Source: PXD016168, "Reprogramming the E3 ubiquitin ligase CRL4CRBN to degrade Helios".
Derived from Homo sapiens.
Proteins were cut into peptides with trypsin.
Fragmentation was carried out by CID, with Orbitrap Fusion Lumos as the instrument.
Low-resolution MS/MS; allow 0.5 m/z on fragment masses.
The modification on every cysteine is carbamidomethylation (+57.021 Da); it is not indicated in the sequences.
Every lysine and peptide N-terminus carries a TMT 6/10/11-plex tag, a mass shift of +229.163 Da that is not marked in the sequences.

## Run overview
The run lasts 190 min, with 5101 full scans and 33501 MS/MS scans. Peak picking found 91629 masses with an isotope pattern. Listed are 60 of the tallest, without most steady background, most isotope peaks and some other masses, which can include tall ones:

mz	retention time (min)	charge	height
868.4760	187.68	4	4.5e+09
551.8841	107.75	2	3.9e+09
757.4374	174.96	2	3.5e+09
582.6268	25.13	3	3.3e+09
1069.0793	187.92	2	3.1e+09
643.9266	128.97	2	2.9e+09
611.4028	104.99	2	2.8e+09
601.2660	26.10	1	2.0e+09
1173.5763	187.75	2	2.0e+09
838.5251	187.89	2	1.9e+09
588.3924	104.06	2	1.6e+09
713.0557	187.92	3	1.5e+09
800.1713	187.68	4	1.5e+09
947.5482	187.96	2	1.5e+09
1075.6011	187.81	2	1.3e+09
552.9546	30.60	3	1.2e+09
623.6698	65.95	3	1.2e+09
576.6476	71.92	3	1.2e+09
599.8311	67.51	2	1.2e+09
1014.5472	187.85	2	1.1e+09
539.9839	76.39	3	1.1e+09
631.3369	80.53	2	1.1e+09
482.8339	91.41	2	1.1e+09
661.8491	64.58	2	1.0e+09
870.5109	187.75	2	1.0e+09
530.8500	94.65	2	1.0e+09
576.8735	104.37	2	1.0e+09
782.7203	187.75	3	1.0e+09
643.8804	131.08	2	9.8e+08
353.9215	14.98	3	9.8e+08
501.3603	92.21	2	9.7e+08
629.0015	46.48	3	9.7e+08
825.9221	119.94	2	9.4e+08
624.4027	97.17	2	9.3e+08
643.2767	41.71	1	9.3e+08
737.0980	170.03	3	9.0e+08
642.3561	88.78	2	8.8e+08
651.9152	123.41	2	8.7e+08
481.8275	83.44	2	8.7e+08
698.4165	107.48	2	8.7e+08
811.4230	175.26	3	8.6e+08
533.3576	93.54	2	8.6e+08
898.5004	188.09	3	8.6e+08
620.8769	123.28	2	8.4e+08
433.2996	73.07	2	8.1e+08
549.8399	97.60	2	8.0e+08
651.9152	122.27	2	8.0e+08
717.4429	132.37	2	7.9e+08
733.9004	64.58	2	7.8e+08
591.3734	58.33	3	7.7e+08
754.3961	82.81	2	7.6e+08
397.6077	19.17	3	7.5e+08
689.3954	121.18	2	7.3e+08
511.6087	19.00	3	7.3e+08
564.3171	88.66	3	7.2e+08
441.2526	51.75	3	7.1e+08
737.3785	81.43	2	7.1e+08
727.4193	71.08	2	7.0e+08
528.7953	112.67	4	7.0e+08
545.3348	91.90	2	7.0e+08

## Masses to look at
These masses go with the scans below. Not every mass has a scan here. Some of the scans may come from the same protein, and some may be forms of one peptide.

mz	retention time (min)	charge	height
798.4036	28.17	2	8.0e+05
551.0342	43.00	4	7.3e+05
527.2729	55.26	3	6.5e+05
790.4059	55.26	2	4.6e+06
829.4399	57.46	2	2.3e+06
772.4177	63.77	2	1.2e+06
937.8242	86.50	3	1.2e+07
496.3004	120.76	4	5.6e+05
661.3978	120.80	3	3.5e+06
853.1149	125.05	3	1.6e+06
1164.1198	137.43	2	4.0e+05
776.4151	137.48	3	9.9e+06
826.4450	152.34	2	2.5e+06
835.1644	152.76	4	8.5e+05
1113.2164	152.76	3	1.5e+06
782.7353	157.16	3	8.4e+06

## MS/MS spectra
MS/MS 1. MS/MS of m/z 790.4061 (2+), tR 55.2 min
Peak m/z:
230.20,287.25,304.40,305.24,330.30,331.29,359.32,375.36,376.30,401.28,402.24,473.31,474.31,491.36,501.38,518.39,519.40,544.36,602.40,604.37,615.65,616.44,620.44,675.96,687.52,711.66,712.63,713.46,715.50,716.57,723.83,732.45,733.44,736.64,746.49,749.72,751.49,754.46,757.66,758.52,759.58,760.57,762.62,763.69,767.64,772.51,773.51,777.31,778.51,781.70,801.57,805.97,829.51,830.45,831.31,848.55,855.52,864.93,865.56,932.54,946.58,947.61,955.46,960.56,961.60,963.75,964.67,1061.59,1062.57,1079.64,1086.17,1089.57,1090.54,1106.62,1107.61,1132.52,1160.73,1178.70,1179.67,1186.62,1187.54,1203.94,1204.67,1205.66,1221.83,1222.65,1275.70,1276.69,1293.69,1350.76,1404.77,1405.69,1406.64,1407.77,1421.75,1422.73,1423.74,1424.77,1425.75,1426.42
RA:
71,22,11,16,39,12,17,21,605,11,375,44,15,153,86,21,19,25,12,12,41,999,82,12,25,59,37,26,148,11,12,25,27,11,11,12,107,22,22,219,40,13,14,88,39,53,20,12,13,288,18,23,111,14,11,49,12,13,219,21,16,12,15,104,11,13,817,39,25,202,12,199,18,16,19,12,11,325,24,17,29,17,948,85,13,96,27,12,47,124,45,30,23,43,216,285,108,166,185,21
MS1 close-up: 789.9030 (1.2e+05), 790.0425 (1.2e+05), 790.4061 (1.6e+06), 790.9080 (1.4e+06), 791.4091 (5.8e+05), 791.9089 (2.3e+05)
Sequence: GDVDVNMEDK [99%]
Identified fragments:
- b1, 287.25
- y1, 376.30
- b2, 402.24
- y2, 491.36
- b3, 501.38
- b4, 616.44
- y3, 620.44
- a5, 687.52
- b5, 715.50
- b5 13C, 716.57
- y4-18, 733.44
- y4, 751.49
- precursor-18^2+, 781.70
- b6, 829.51
- b6 13C, 830.45
- y5-17, 848.55
- y5, 865.56
- a7, 932.54
- b7, 960.56
- b7 13C, 961.60
- y6, 964.67
- y7, 1079.64
- b8, 1089.57
- b8 13C, 1090.54
- y8, 1178.70
- y8 13C, 1179.67
- b9-17, 1187.54
- b9, 1204.67
- b9 13C, 1205.66
- y9-18, 1275.70
- y9, 1293.69

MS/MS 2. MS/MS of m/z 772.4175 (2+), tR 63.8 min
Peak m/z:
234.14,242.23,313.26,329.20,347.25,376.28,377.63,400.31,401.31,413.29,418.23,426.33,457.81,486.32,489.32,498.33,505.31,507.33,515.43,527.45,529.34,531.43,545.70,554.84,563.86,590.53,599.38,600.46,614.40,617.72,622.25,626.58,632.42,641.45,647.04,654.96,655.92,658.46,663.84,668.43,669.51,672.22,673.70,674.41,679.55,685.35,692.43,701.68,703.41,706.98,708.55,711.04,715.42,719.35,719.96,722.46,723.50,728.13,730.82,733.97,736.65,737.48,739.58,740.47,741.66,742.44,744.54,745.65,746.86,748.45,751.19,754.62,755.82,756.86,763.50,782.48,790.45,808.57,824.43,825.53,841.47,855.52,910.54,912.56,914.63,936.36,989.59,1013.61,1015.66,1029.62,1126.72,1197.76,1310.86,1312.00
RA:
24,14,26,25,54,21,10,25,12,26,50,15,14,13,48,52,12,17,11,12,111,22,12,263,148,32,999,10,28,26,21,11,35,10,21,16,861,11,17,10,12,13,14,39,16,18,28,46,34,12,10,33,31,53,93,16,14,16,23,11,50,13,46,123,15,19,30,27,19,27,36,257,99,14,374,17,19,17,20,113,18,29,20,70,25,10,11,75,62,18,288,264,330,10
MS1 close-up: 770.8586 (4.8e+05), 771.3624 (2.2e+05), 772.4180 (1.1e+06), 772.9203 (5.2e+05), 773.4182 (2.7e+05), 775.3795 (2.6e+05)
Sequence: GAGNPQASTLALQS [99%]
Identified fragments:
- y2, 234.14
- y3-18, 329.20
- y3, 347.25
- y4-18, 400.31
- y4, 418.23
- b4, 529.34
- y5, 531.43
- y6-18, 614.40
- y6, 632.42
- b6, 754.62
- precursor-18^2+, 763.50
- b7, 825.53
- b8, 912.56
- b9, 1013.61
- y10, 1015.66
- b10, 1126.72
- b11, 1197.76
- b12, 1310.86
- b12 13C, 1312.00

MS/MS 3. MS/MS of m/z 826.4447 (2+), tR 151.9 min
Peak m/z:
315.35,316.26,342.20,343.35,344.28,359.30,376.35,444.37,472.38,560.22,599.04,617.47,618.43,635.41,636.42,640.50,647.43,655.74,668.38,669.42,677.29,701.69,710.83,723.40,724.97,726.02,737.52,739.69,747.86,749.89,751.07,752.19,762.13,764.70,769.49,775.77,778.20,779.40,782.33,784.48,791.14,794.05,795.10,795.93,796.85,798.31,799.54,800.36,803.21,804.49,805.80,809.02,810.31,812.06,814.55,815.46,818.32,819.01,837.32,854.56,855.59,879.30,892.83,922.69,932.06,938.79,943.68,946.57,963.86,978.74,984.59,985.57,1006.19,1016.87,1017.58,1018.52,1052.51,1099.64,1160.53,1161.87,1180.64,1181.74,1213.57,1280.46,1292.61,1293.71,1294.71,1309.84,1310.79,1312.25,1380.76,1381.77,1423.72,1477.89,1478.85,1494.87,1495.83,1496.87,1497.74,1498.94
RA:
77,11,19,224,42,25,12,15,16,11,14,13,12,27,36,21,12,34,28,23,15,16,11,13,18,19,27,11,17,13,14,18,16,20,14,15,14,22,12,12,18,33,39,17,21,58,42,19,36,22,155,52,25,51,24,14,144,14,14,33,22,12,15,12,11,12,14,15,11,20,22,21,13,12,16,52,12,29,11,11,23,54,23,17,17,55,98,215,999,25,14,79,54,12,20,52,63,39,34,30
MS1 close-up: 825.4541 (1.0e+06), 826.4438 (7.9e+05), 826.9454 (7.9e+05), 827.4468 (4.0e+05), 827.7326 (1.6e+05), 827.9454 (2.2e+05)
Sequence: LPNNWYYISPR [99%]
Identified fragments:
- a1, 315.35
- b1, 343.35
- y3, 359.30
- y5, 635.41
- a4, 640.50
- b4, 668.38
- precursor-17^2+, 818.32
- b5, 854.56
- b5 13C, 855.59
- y7, 984.59
- b7, 1180.64
- b8, 1293.71
- y10, 1309.84

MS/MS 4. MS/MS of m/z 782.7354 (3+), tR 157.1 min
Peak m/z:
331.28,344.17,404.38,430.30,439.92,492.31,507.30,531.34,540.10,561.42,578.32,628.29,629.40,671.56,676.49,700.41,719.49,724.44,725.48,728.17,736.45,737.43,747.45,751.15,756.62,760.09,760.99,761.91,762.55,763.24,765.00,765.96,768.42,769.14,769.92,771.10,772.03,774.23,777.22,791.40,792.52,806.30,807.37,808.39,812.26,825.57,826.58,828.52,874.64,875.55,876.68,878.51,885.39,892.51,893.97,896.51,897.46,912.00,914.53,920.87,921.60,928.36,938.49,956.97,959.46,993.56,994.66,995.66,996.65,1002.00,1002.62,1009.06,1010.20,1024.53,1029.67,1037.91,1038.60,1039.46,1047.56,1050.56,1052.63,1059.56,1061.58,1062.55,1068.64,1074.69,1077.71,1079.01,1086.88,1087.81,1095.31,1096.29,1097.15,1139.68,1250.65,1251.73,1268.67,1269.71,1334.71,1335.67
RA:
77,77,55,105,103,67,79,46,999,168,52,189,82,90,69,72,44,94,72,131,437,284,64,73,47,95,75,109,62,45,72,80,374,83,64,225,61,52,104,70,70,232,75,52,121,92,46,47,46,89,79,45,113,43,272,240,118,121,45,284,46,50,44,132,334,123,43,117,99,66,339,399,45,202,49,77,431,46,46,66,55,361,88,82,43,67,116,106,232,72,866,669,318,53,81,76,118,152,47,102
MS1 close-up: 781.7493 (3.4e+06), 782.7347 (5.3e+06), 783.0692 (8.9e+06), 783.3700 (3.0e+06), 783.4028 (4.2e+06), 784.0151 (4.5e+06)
Sequence: TVMYTAVGSEWRPFGYPR [99%]
Identified fragments:
- b1, 331.28
- b2, 430.30
- y4, 492.31
- y8^2+, 540.10
- b3, 561.42
- y11^2+, 676.49
- b4, 724.44
- b11^2+, 728.17
- y6, 736.45
- b12^2+, 806.30
- y14^2+, 812.26
- b5, 825.57
- b5 13C, 826.58
- y7-17, 875.55
- b6-18, 878.51
- y7, 892.51
- b6, 896.51
- b6 13C, 897.46
- b15^2+, 956.97
- b7, 995.66
- b8, 1052.63
- y8-17, 1061.58
- b17-18^2+, 1077.71
- b17^2+, 1086.88
- b9, 1139.68
- b10-18, 1250.65
- b10-18 13C, 1251.73
- b10, 1268.67

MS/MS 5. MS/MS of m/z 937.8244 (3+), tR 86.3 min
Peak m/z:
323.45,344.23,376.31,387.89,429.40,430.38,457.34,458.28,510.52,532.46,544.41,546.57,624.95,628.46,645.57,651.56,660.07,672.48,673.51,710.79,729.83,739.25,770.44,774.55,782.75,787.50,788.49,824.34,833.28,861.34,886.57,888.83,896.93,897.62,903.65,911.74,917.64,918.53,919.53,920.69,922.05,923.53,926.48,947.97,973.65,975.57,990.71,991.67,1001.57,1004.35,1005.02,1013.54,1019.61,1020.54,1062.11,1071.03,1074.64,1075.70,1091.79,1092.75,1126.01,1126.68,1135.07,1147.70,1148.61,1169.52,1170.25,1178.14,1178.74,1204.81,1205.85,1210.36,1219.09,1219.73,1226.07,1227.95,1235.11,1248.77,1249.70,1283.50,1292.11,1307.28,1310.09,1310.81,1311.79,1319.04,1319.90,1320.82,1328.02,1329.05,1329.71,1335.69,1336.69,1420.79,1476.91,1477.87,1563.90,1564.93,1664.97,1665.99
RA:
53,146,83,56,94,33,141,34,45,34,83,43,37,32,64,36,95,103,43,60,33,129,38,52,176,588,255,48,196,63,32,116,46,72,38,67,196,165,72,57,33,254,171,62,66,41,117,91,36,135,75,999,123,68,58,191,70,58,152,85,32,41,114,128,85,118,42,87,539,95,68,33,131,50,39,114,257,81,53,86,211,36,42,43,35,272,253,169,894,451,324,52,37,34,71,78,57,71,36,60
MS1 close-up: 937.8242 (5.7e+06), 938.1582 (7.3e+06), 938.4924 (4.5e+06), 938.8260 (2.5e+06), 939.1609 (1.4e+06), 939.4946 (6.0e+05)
Sequence: NISQDMTQTSGTNLTSEELRK [99%]
Identified fragments:
- y3^2+, 323.45
- b1, 344.23
- y1, 376.31
- y4^2+, 387.89
- a2, 429.40
- b2, 457.34
- b2 13C, 458.28
- y2, 532.46
- b3, 544.41
- y3-17, 628.46
- y3, 645.57
- b4, 672.48
- b4 13C, 673.51
- y11^2+, 739.25
- b5-17, 770.44
- y4, 774.55
- y12^2+, 782.75
- b5, 787.50
- b5 13C, 788.49
- y13^2+, 833.28
- y5-17, 886.57
- y5, 903.65
- y6-17, 973.65
- y6, 990.71
- y6 13C, 991.67
- b7-18, 1001.57
- b7, 1019.61
- b7 13C, 1020.54
- y17^2+, 1071.03
- y7-17, 1074.64
- y7-17 13C, 1075.70
- y7, 1091.79
- y7 13C, 1092.75
- b8, 1147.70
- b8 13C, 1148.61
- y19^2+, 1178.14
- y8, 1204.81
- y8 13C, 1205.85
- b20^2+, 1219.09
- y20^2+, 1235.11
- b9, 1248.77
- b9 13C, 1249.70
- b10, 1335.69
- b10 13C, 1336.69
- y11, 1476.91
- y11 13C, 1477.87
- y12, 1563.90
- y13, 1664.97

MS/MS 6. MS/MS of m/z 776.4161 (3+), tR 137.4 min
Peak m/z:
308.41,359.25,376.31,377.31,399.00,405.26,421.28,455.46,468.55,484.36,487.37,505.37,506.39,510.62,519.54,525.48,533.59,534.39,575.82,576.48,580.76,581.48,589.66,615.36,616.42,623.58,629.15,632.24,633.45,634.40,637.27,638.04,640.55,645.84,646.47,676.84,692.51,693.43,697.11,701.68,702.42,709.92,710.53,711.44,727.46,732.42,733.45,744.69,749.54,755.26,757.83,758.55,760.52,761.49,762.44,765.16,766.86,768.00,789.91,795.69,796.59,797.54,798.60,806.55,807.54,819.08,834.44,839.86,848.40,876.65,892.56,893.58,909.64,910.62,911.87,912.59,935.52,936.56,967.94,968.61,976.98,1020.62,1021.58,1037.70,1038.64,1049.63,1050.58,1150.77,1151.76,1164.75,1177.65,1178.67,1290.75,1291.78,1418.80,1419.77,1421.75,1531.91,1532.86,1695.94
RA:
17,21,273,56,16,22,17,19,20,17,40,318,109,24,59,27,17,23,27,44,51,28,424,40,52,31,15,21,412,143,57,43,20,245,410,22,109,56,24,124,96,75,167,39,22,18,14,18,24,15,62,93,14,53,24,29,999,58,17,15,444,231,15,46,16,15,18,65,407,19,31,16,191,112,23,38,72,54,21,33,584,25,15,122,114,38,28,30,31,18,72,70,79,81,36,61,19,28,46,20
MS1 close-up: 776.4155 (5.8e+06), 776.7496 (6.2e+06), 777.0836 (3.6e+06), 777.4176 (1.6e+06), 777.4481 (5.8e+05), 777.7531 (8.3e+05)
Sequence: EFSVNENQLQLYQEK [99%]
Identified fragments:
- y1, 376.31
- y1 13C, 377.31
- y2-18, 487.37
- y2, 505.37
- y6^2+, 519.54
- b7^2+, 525.48
- b8^2+, 589.66
- y3-18, 615.36
- y3-17, 616.42
- y3, 633.45
- y3 13C, 634.40
- b9^2+, 645.84
- b4, 692.51
- b4 13C, 693.43
- y9^2+, 697.11
- b10^2+, 709.92
- y10^2+, 761.49
- b11^2+, 766.86
- y4, 796.59
- y4 13C, 797.54
- b5, 806.55
- b5 13C, 807.54
- b12^2+, 848.40
- y5-17, 892.56
- y5-17 13C, 893.58
- y5, 909.64
- y5 13C, 910.62
- b6, 935.52
- b6 13C, 936.56
- b14^2+, 976.98
- y6-17, 1020.62
- y6-17 13C, 1021.58
- y6, 1037.70
- b7, 1049.63
- b7 13C, 1050.58
- y7, 1150.77
- b8, 1177.65
- b9, 1290.75
- b10, 1418.80
- b11, 1531.91

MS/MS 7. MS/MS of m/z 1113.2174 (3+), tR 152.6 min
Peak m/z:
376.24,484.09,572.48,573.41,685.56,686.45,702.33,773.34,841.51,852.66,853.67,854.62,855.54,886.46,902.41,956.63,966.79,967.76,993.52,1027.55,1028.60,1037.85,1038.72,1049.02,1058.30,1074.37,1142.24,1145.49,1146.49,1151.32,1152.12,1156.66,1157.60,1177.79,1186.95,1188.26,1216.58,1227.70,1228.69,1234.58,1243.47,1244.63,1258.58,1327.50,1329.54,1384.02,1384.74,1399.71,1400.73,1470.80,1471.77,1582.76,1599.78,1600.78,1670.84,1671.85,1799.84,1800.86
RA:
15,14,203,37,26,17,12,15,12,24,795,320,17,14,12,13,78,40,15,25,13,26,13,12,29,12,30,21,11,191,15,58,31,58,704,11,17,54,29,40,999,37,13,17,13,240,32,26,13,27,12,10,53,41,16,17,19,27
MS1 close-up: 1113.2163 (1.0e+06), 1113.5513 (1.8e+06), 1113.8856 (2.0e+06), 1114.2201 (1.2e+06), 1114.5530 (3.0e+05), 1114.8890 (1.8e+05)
Sequence: GAPEEQDAEAGDAEAEDAEDAALPALPVK [99%]
Identified fragments:
- y3, 572.48
- y3 13C, 573.41
- y4, 685.56
- b6, 841.51
- y6, 853.67
- y6 13C, 854.62
- y7, 966.79
- y7 13C, 967.76
- b8, 1027.55
- b8 13C, 1028.60
- y8, 1037.85
- y8 13C, 1038.72
- b19^2+, 1058.30
- b21-18^2+, 1142.24
- b21^2+, 1151.32
- b9, 1156.66
- b9 13C, 1157.60
- b22-18^2+, 1177.79
- b22^2+, 1186.95
- b10, 1227.70
- b10 13C, 1228.69
- b23^2+, 1243.47
- b26^2+, 1384.02
- b12, 1399.71
- b12 13C, 1400.73
- b13, 1470.80
- b13 13C, 1471.77
- b14, 1599.78
- b14 13C, 1600.78
- b15, 1670.84
- b15 13C, 1671.85
- b16, 1799.84
- b16 13C, 1800.86

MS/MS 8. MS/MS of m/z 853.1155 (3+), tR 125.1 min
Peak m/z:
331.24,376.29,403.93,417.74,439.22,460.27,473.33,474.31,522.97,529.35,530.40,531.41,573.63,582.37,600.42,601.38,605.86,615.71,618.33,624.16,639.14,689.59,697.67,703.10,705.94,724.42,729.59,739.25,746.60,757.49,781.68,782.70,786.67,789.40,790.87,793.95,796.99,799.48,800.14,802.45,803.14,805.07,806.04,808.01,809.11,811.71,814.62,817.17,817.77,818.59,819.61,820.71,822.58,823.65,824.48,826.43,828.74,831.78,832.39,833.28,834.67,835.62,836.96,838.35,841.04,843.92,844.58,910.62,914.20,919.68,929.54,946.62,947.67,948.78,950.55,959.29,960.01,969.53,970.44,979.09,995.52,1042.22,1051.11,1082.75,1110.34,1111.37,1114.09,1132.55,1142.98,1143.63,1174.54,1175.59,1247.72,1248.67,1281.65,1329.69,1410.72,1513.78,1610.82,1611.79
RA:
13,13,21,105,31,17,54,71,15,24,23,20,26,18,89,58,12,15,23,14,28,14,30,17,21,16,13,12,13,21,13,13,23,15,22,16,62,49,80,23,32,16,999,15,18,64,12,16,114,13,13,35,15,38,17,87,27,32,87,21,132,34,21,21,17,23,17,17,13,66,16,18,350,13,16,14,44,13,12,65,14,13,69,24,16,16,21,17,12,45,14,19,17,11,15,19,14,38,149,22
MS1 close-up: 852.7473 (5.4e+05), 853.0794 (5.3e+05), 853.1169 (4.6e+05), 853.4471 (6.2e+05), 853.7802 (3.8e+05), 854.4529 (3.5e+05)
Sequence: VLSAPHLPPSSCSYTISAEGVR [99%]
Identified fragments:
- b6^2+, 417.74
- b7^2+, 474.31
- b3, 529.35
- b4, 600.42
- y6, 618.33
- y14^2+, 757.49
- y15-18^2+, 796.99
- y15^2+, 806.04
- y8, 832.39
- y8 13C, 833.28
- b6, 834.67
- b6 13C, 835.62
- a7, 919.68
- b7, 947.67
- b7 13C, 948.78
- y10, 1082.75
- b19^2+, 1114.09
- y14, 1513.78
- y15, 1610.82
- y15 13C, 1611.79

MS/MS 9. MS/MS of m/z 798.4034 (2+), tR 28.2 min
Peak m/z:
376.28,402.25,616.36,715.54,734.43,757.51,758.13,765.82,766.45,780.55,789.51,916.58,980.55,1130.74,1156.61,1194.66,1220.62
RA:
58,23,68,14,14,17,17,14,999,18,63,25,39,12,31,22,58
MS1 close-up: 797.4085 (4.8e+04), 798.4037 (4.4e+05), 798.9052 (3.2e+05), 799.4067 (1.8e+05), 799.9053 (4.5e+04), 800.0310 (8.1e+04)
Relative to scan 1, this peptide measures about 15.99 Da heavier. The peaks in common include scan 1's b2, b4 and y1. Shifted by that mass: scan 1's b9 to 1220.62, y6 to 980.55, y8 to 1194.66.
Sequence: GDVDVNM[Oxidation]EDK [90%]
Identified fragments:
- y1, 376.28
- b2, 402.25
- b4, 616.36
- precursor-18^2+, 789.51
- y6, 980.55
- y8, 1194.66
- b9, 1220.62

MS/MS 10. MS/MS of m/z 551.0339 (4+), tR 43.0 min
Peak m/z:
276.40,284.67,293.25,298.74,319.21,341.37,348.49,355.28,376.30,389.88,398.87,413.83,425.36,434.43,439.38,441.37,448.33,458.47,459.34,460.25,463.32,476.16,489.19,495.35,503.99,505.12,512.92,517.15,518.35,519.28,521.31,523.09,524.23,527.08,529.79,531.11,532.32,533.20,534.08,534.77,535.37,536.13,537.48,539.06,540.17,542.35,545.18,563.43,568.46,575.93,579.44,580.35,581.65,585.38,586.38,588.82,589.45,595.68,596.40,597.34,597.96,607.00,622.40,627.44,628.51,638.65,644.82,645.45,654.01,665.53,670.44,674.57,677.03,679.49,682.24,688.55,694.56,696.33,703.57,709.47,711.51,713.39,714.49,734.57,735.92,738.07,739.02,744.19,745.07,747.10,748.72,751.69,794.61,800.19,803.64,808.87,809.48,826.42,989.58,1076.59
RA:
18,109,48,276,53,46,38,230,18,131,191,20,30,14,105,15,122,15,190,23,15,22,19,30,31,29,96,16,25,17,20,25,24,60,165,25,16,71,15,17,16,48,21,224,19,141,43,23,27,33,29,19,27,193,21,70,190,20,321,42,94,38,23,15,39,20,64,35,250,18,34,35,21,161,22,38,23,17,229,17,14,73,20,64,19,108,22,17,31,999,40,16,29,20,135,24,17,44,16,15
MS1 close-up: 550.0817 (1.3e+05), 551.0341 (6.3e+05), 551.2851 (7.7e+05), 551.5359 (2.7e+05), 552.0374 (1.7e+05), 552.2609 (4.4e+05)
Sequence: TQHLSVETSYLQHESGR [99%]
Identified fragments:
- b3^2+, 298.74
- y3, 319.21
- b4^2+, 355.28
- b5^2+, 398.87
- y4 or b6^2+, 448.33
- b2, 459.34
- b2 13C, 460.25
- y8^2+, 495.35
- b7^2+, 512.92
- y9-18^2+, 529.79
- y9^2+, 539.06
- b8^2+, 563.43
- y5, 585.38
- y5 13C, 586.38
- y10^2+, 589.45
- b3, 596.40
- b3 13C, 597.34
- b9-18^2+, 597.96
- b9^2+, 607.00
- y11^2+, 654.01
- b10-18^2+, 679.49
- b10^2+, 688.55
- y12^2+, 703.57
- y6, 713.39
- y6 13C, 714.49
- y13-18^2+, 738.07
- b11^2+, 745.07
- y13^2+, 747.10
- y14^2+, 803.64
- y7, 826.42
- y8, 989.58
- y9, 1076.59

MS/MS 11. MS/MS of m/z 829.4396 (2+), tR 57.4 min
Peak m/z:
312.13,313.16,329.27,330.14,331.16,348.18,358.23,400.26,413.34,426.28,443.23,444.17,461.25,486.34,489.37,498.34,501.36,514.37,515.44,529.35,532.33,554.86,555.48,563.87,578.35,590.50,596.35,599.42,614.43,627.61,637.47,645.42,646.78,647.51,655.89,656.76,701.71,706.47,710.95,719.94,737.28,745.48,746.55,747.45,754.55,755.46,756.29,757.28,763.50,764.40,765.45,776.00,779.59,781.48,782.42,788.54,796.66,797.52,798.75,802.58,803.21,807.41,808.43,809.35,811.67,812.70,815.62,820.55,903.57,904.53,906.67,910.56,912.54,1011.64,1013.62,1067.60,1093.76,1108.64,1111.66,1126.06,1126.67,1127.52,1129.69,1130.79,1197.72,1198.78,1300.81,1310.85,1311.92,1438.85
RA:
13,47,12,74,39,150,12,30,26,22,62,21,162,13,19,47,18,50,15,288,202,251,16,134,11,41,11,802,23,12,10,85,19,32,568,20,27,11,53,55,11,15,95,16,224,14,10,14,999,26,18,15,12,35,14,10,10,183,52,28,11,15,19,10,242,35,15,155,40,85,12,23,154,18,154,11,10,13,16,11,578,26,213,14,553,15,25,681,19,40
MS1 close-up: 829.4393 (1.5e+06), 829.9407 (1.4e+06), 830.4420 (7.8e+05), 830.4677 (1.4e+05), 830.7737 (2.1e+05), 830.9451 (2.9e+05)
Relative to scan 2, the neutral mass is about 114.04 Da heavier. The peaks in common include that scan's b4, b6, b8, b9, b10, b11 and b12. Moved by the same mass: scan 2's y2 to 348.18 (y3 here), y3 to 461.25 (y4 here), y4 to 532.33 (y5 here), y5 to 645.42 (y6 here), y6 to 746.55 (y7 here).
Sequence: GAGNPQASTLALQSN [99%]
Identified fragments:
- y3-18, 330.14
- y3, 348.18
- y4-18, 443.23
- y4-18 13C, 444.17
- y4, 461.25
- y5-18, 514.37
- y5-18 13C, 515.44
- b4, 529.35
- y5, 532.33
- y6, 645.42
- y7, 746.55
- y7 13C, 747.45
- b6, 754.55
- b6 13C, 755.46
- a7, 797.52
- precursor-18^2+, 820.55
- y9, 904.53
- b8, 912.54
- b9, 1013.62
- b10, 1126.67
- b10 13C, 1127.52
- y11, 1129.69
- y11 13C, 1130.79
- b11, 1197.72
- b11 13C, 1198.78
- y13, 1300.81
- b12, 1310.85
- b12 13C, 1311.92
- b13, 1438.85

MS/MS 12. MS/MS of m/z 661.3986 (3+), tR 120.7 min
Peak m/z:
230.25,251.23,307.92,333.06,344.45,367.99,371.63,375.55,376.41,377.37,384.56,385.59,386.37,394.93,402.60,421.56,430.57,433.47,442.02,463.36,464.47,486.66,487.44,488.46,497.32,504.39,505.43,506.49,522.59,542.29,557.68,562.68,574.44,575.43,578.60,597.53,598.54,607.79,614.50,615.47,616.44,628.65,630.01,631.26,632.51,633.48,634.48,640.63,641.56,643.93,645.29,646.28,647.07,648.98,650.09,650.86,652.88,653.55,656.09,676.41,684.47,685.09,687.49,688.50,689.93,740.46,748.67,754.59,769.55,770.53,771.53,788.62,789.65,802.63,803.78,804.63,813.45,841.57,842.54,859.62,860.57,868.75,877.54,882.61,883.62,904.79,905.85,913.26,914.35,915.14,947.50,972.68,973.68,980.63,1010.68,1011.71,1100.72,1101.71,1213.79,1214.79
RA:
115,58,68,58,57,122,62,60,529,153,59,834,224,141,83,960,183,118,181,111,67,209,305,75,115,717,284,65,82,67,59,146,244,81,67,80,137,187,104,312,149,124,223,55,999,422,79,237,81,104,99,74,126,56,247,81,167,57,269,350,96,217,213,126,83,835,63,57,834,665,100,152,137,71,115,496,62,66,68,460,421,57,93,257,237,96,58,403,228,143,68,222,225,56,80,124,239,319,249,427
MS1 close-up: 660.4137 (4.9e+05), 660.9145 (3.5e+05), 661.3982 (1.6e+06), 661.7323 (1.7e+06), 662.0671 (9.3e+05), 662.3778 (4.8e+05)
Sequence: GSSILTALQLHQQK [99%]
Identified fragments:
- y1, 376.41
- y1 13C, 377.37
- y4^2+, 385.59
- b7-18^2+, 421.56
- b7^2+, 430.57
- y5^2+, 442.02
- y2, 504.39
- y2 13C, 505.43
- y7^2+, 562.68
- b4, 574.44
- b4 13C, 575.43
- b10^2+, 607.79
- y3-18, 614.50
- y3-17, 615.47
- y3-17 13C, 616.44
- y3, 632.51
- y3 13C, 633.48
- b5, 687.49
- y4, 769.55
- b6, 788.62
- b7-18, 841.57
- b7, 859.62
- y5, 882.61
- b8, 972.68
- y6, 1010.68
- b9, 1100.72
- b10, 1213.79

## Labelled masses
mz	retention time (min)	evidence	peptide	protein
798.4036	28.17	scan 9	GDVDVNM[Oxidation]EDK	PLCG2
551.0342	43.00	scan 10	TQHLSVETSYLQHESGR	BCS1L
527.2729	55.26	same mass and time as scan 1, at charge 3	GDVDVNMEDK	PLCG2
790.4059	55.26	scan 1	GDVDVNMEDK	PLCG2
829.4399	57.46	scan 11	GAGNPQASTLALQSN	TCOF1
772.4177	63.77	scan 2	GAGNPQASTLALQS	TCOF1
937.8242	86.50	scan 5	NISQDMTQTSGTNLTSEELRK	ATXN3
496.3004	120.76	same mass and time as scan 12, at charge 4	GSSILTALQLHQQK	XRCC3
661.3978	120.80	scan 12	GSSILTALQLHQQK	XRCC3
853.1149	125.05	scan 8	VLSAPHLPPSSCSYTISAEGVR	XRCC3
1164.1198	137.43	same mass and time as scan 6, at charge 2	EFSVNENQLQLYQEK	PLCG2
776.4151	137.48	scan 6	EFSVNENQLQLYQEK	PLCG2
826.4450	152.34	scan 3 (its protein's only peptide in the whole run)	LPNNWYYISPR	SLA (rests on one peptide)
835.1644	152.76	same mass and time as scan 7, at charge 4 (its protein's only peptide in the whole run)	GAPEEQDAEAGDAEAEDAEDAALPALPVK	CCSAP (rests on one peptide)
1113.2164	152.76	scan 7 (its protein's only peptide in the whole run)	GAPEEQDAEAGDAEAEDAEDAALPALPVK	CCSAP (rests on one peptide)
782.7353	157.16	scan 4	TVMYTAVGSEWRPFGYPR	BCS1L

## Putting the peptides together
- Scans 1, 6 and 9: 2 peptides of 1-phosphatidylinositol 4,5-bisphosphate phosphodiesterase gamma-2 (PLCG2, P16885). These scans cover residues 462-471 and 1234-1248 of its 1265 residues.
- Scans 2 and 11: 2 peptides of Treacle protein (TCOF1, Q13428). These scans cover residues 1280-1294 of its 1488 residues.
- Scans 4 and 10: 2 peptides of Mitochondrial chaperone BCS1 (BCS1L, Q9Y276). These scans cover residues 74-90 and 166-183 of its 419 residues.
- Scans 8 and 12: 2 peptides of DNA repair protein XRCC3 (XRCC3, O43542). These scans cover residues 59-72 and 317-338 of its 346 residues.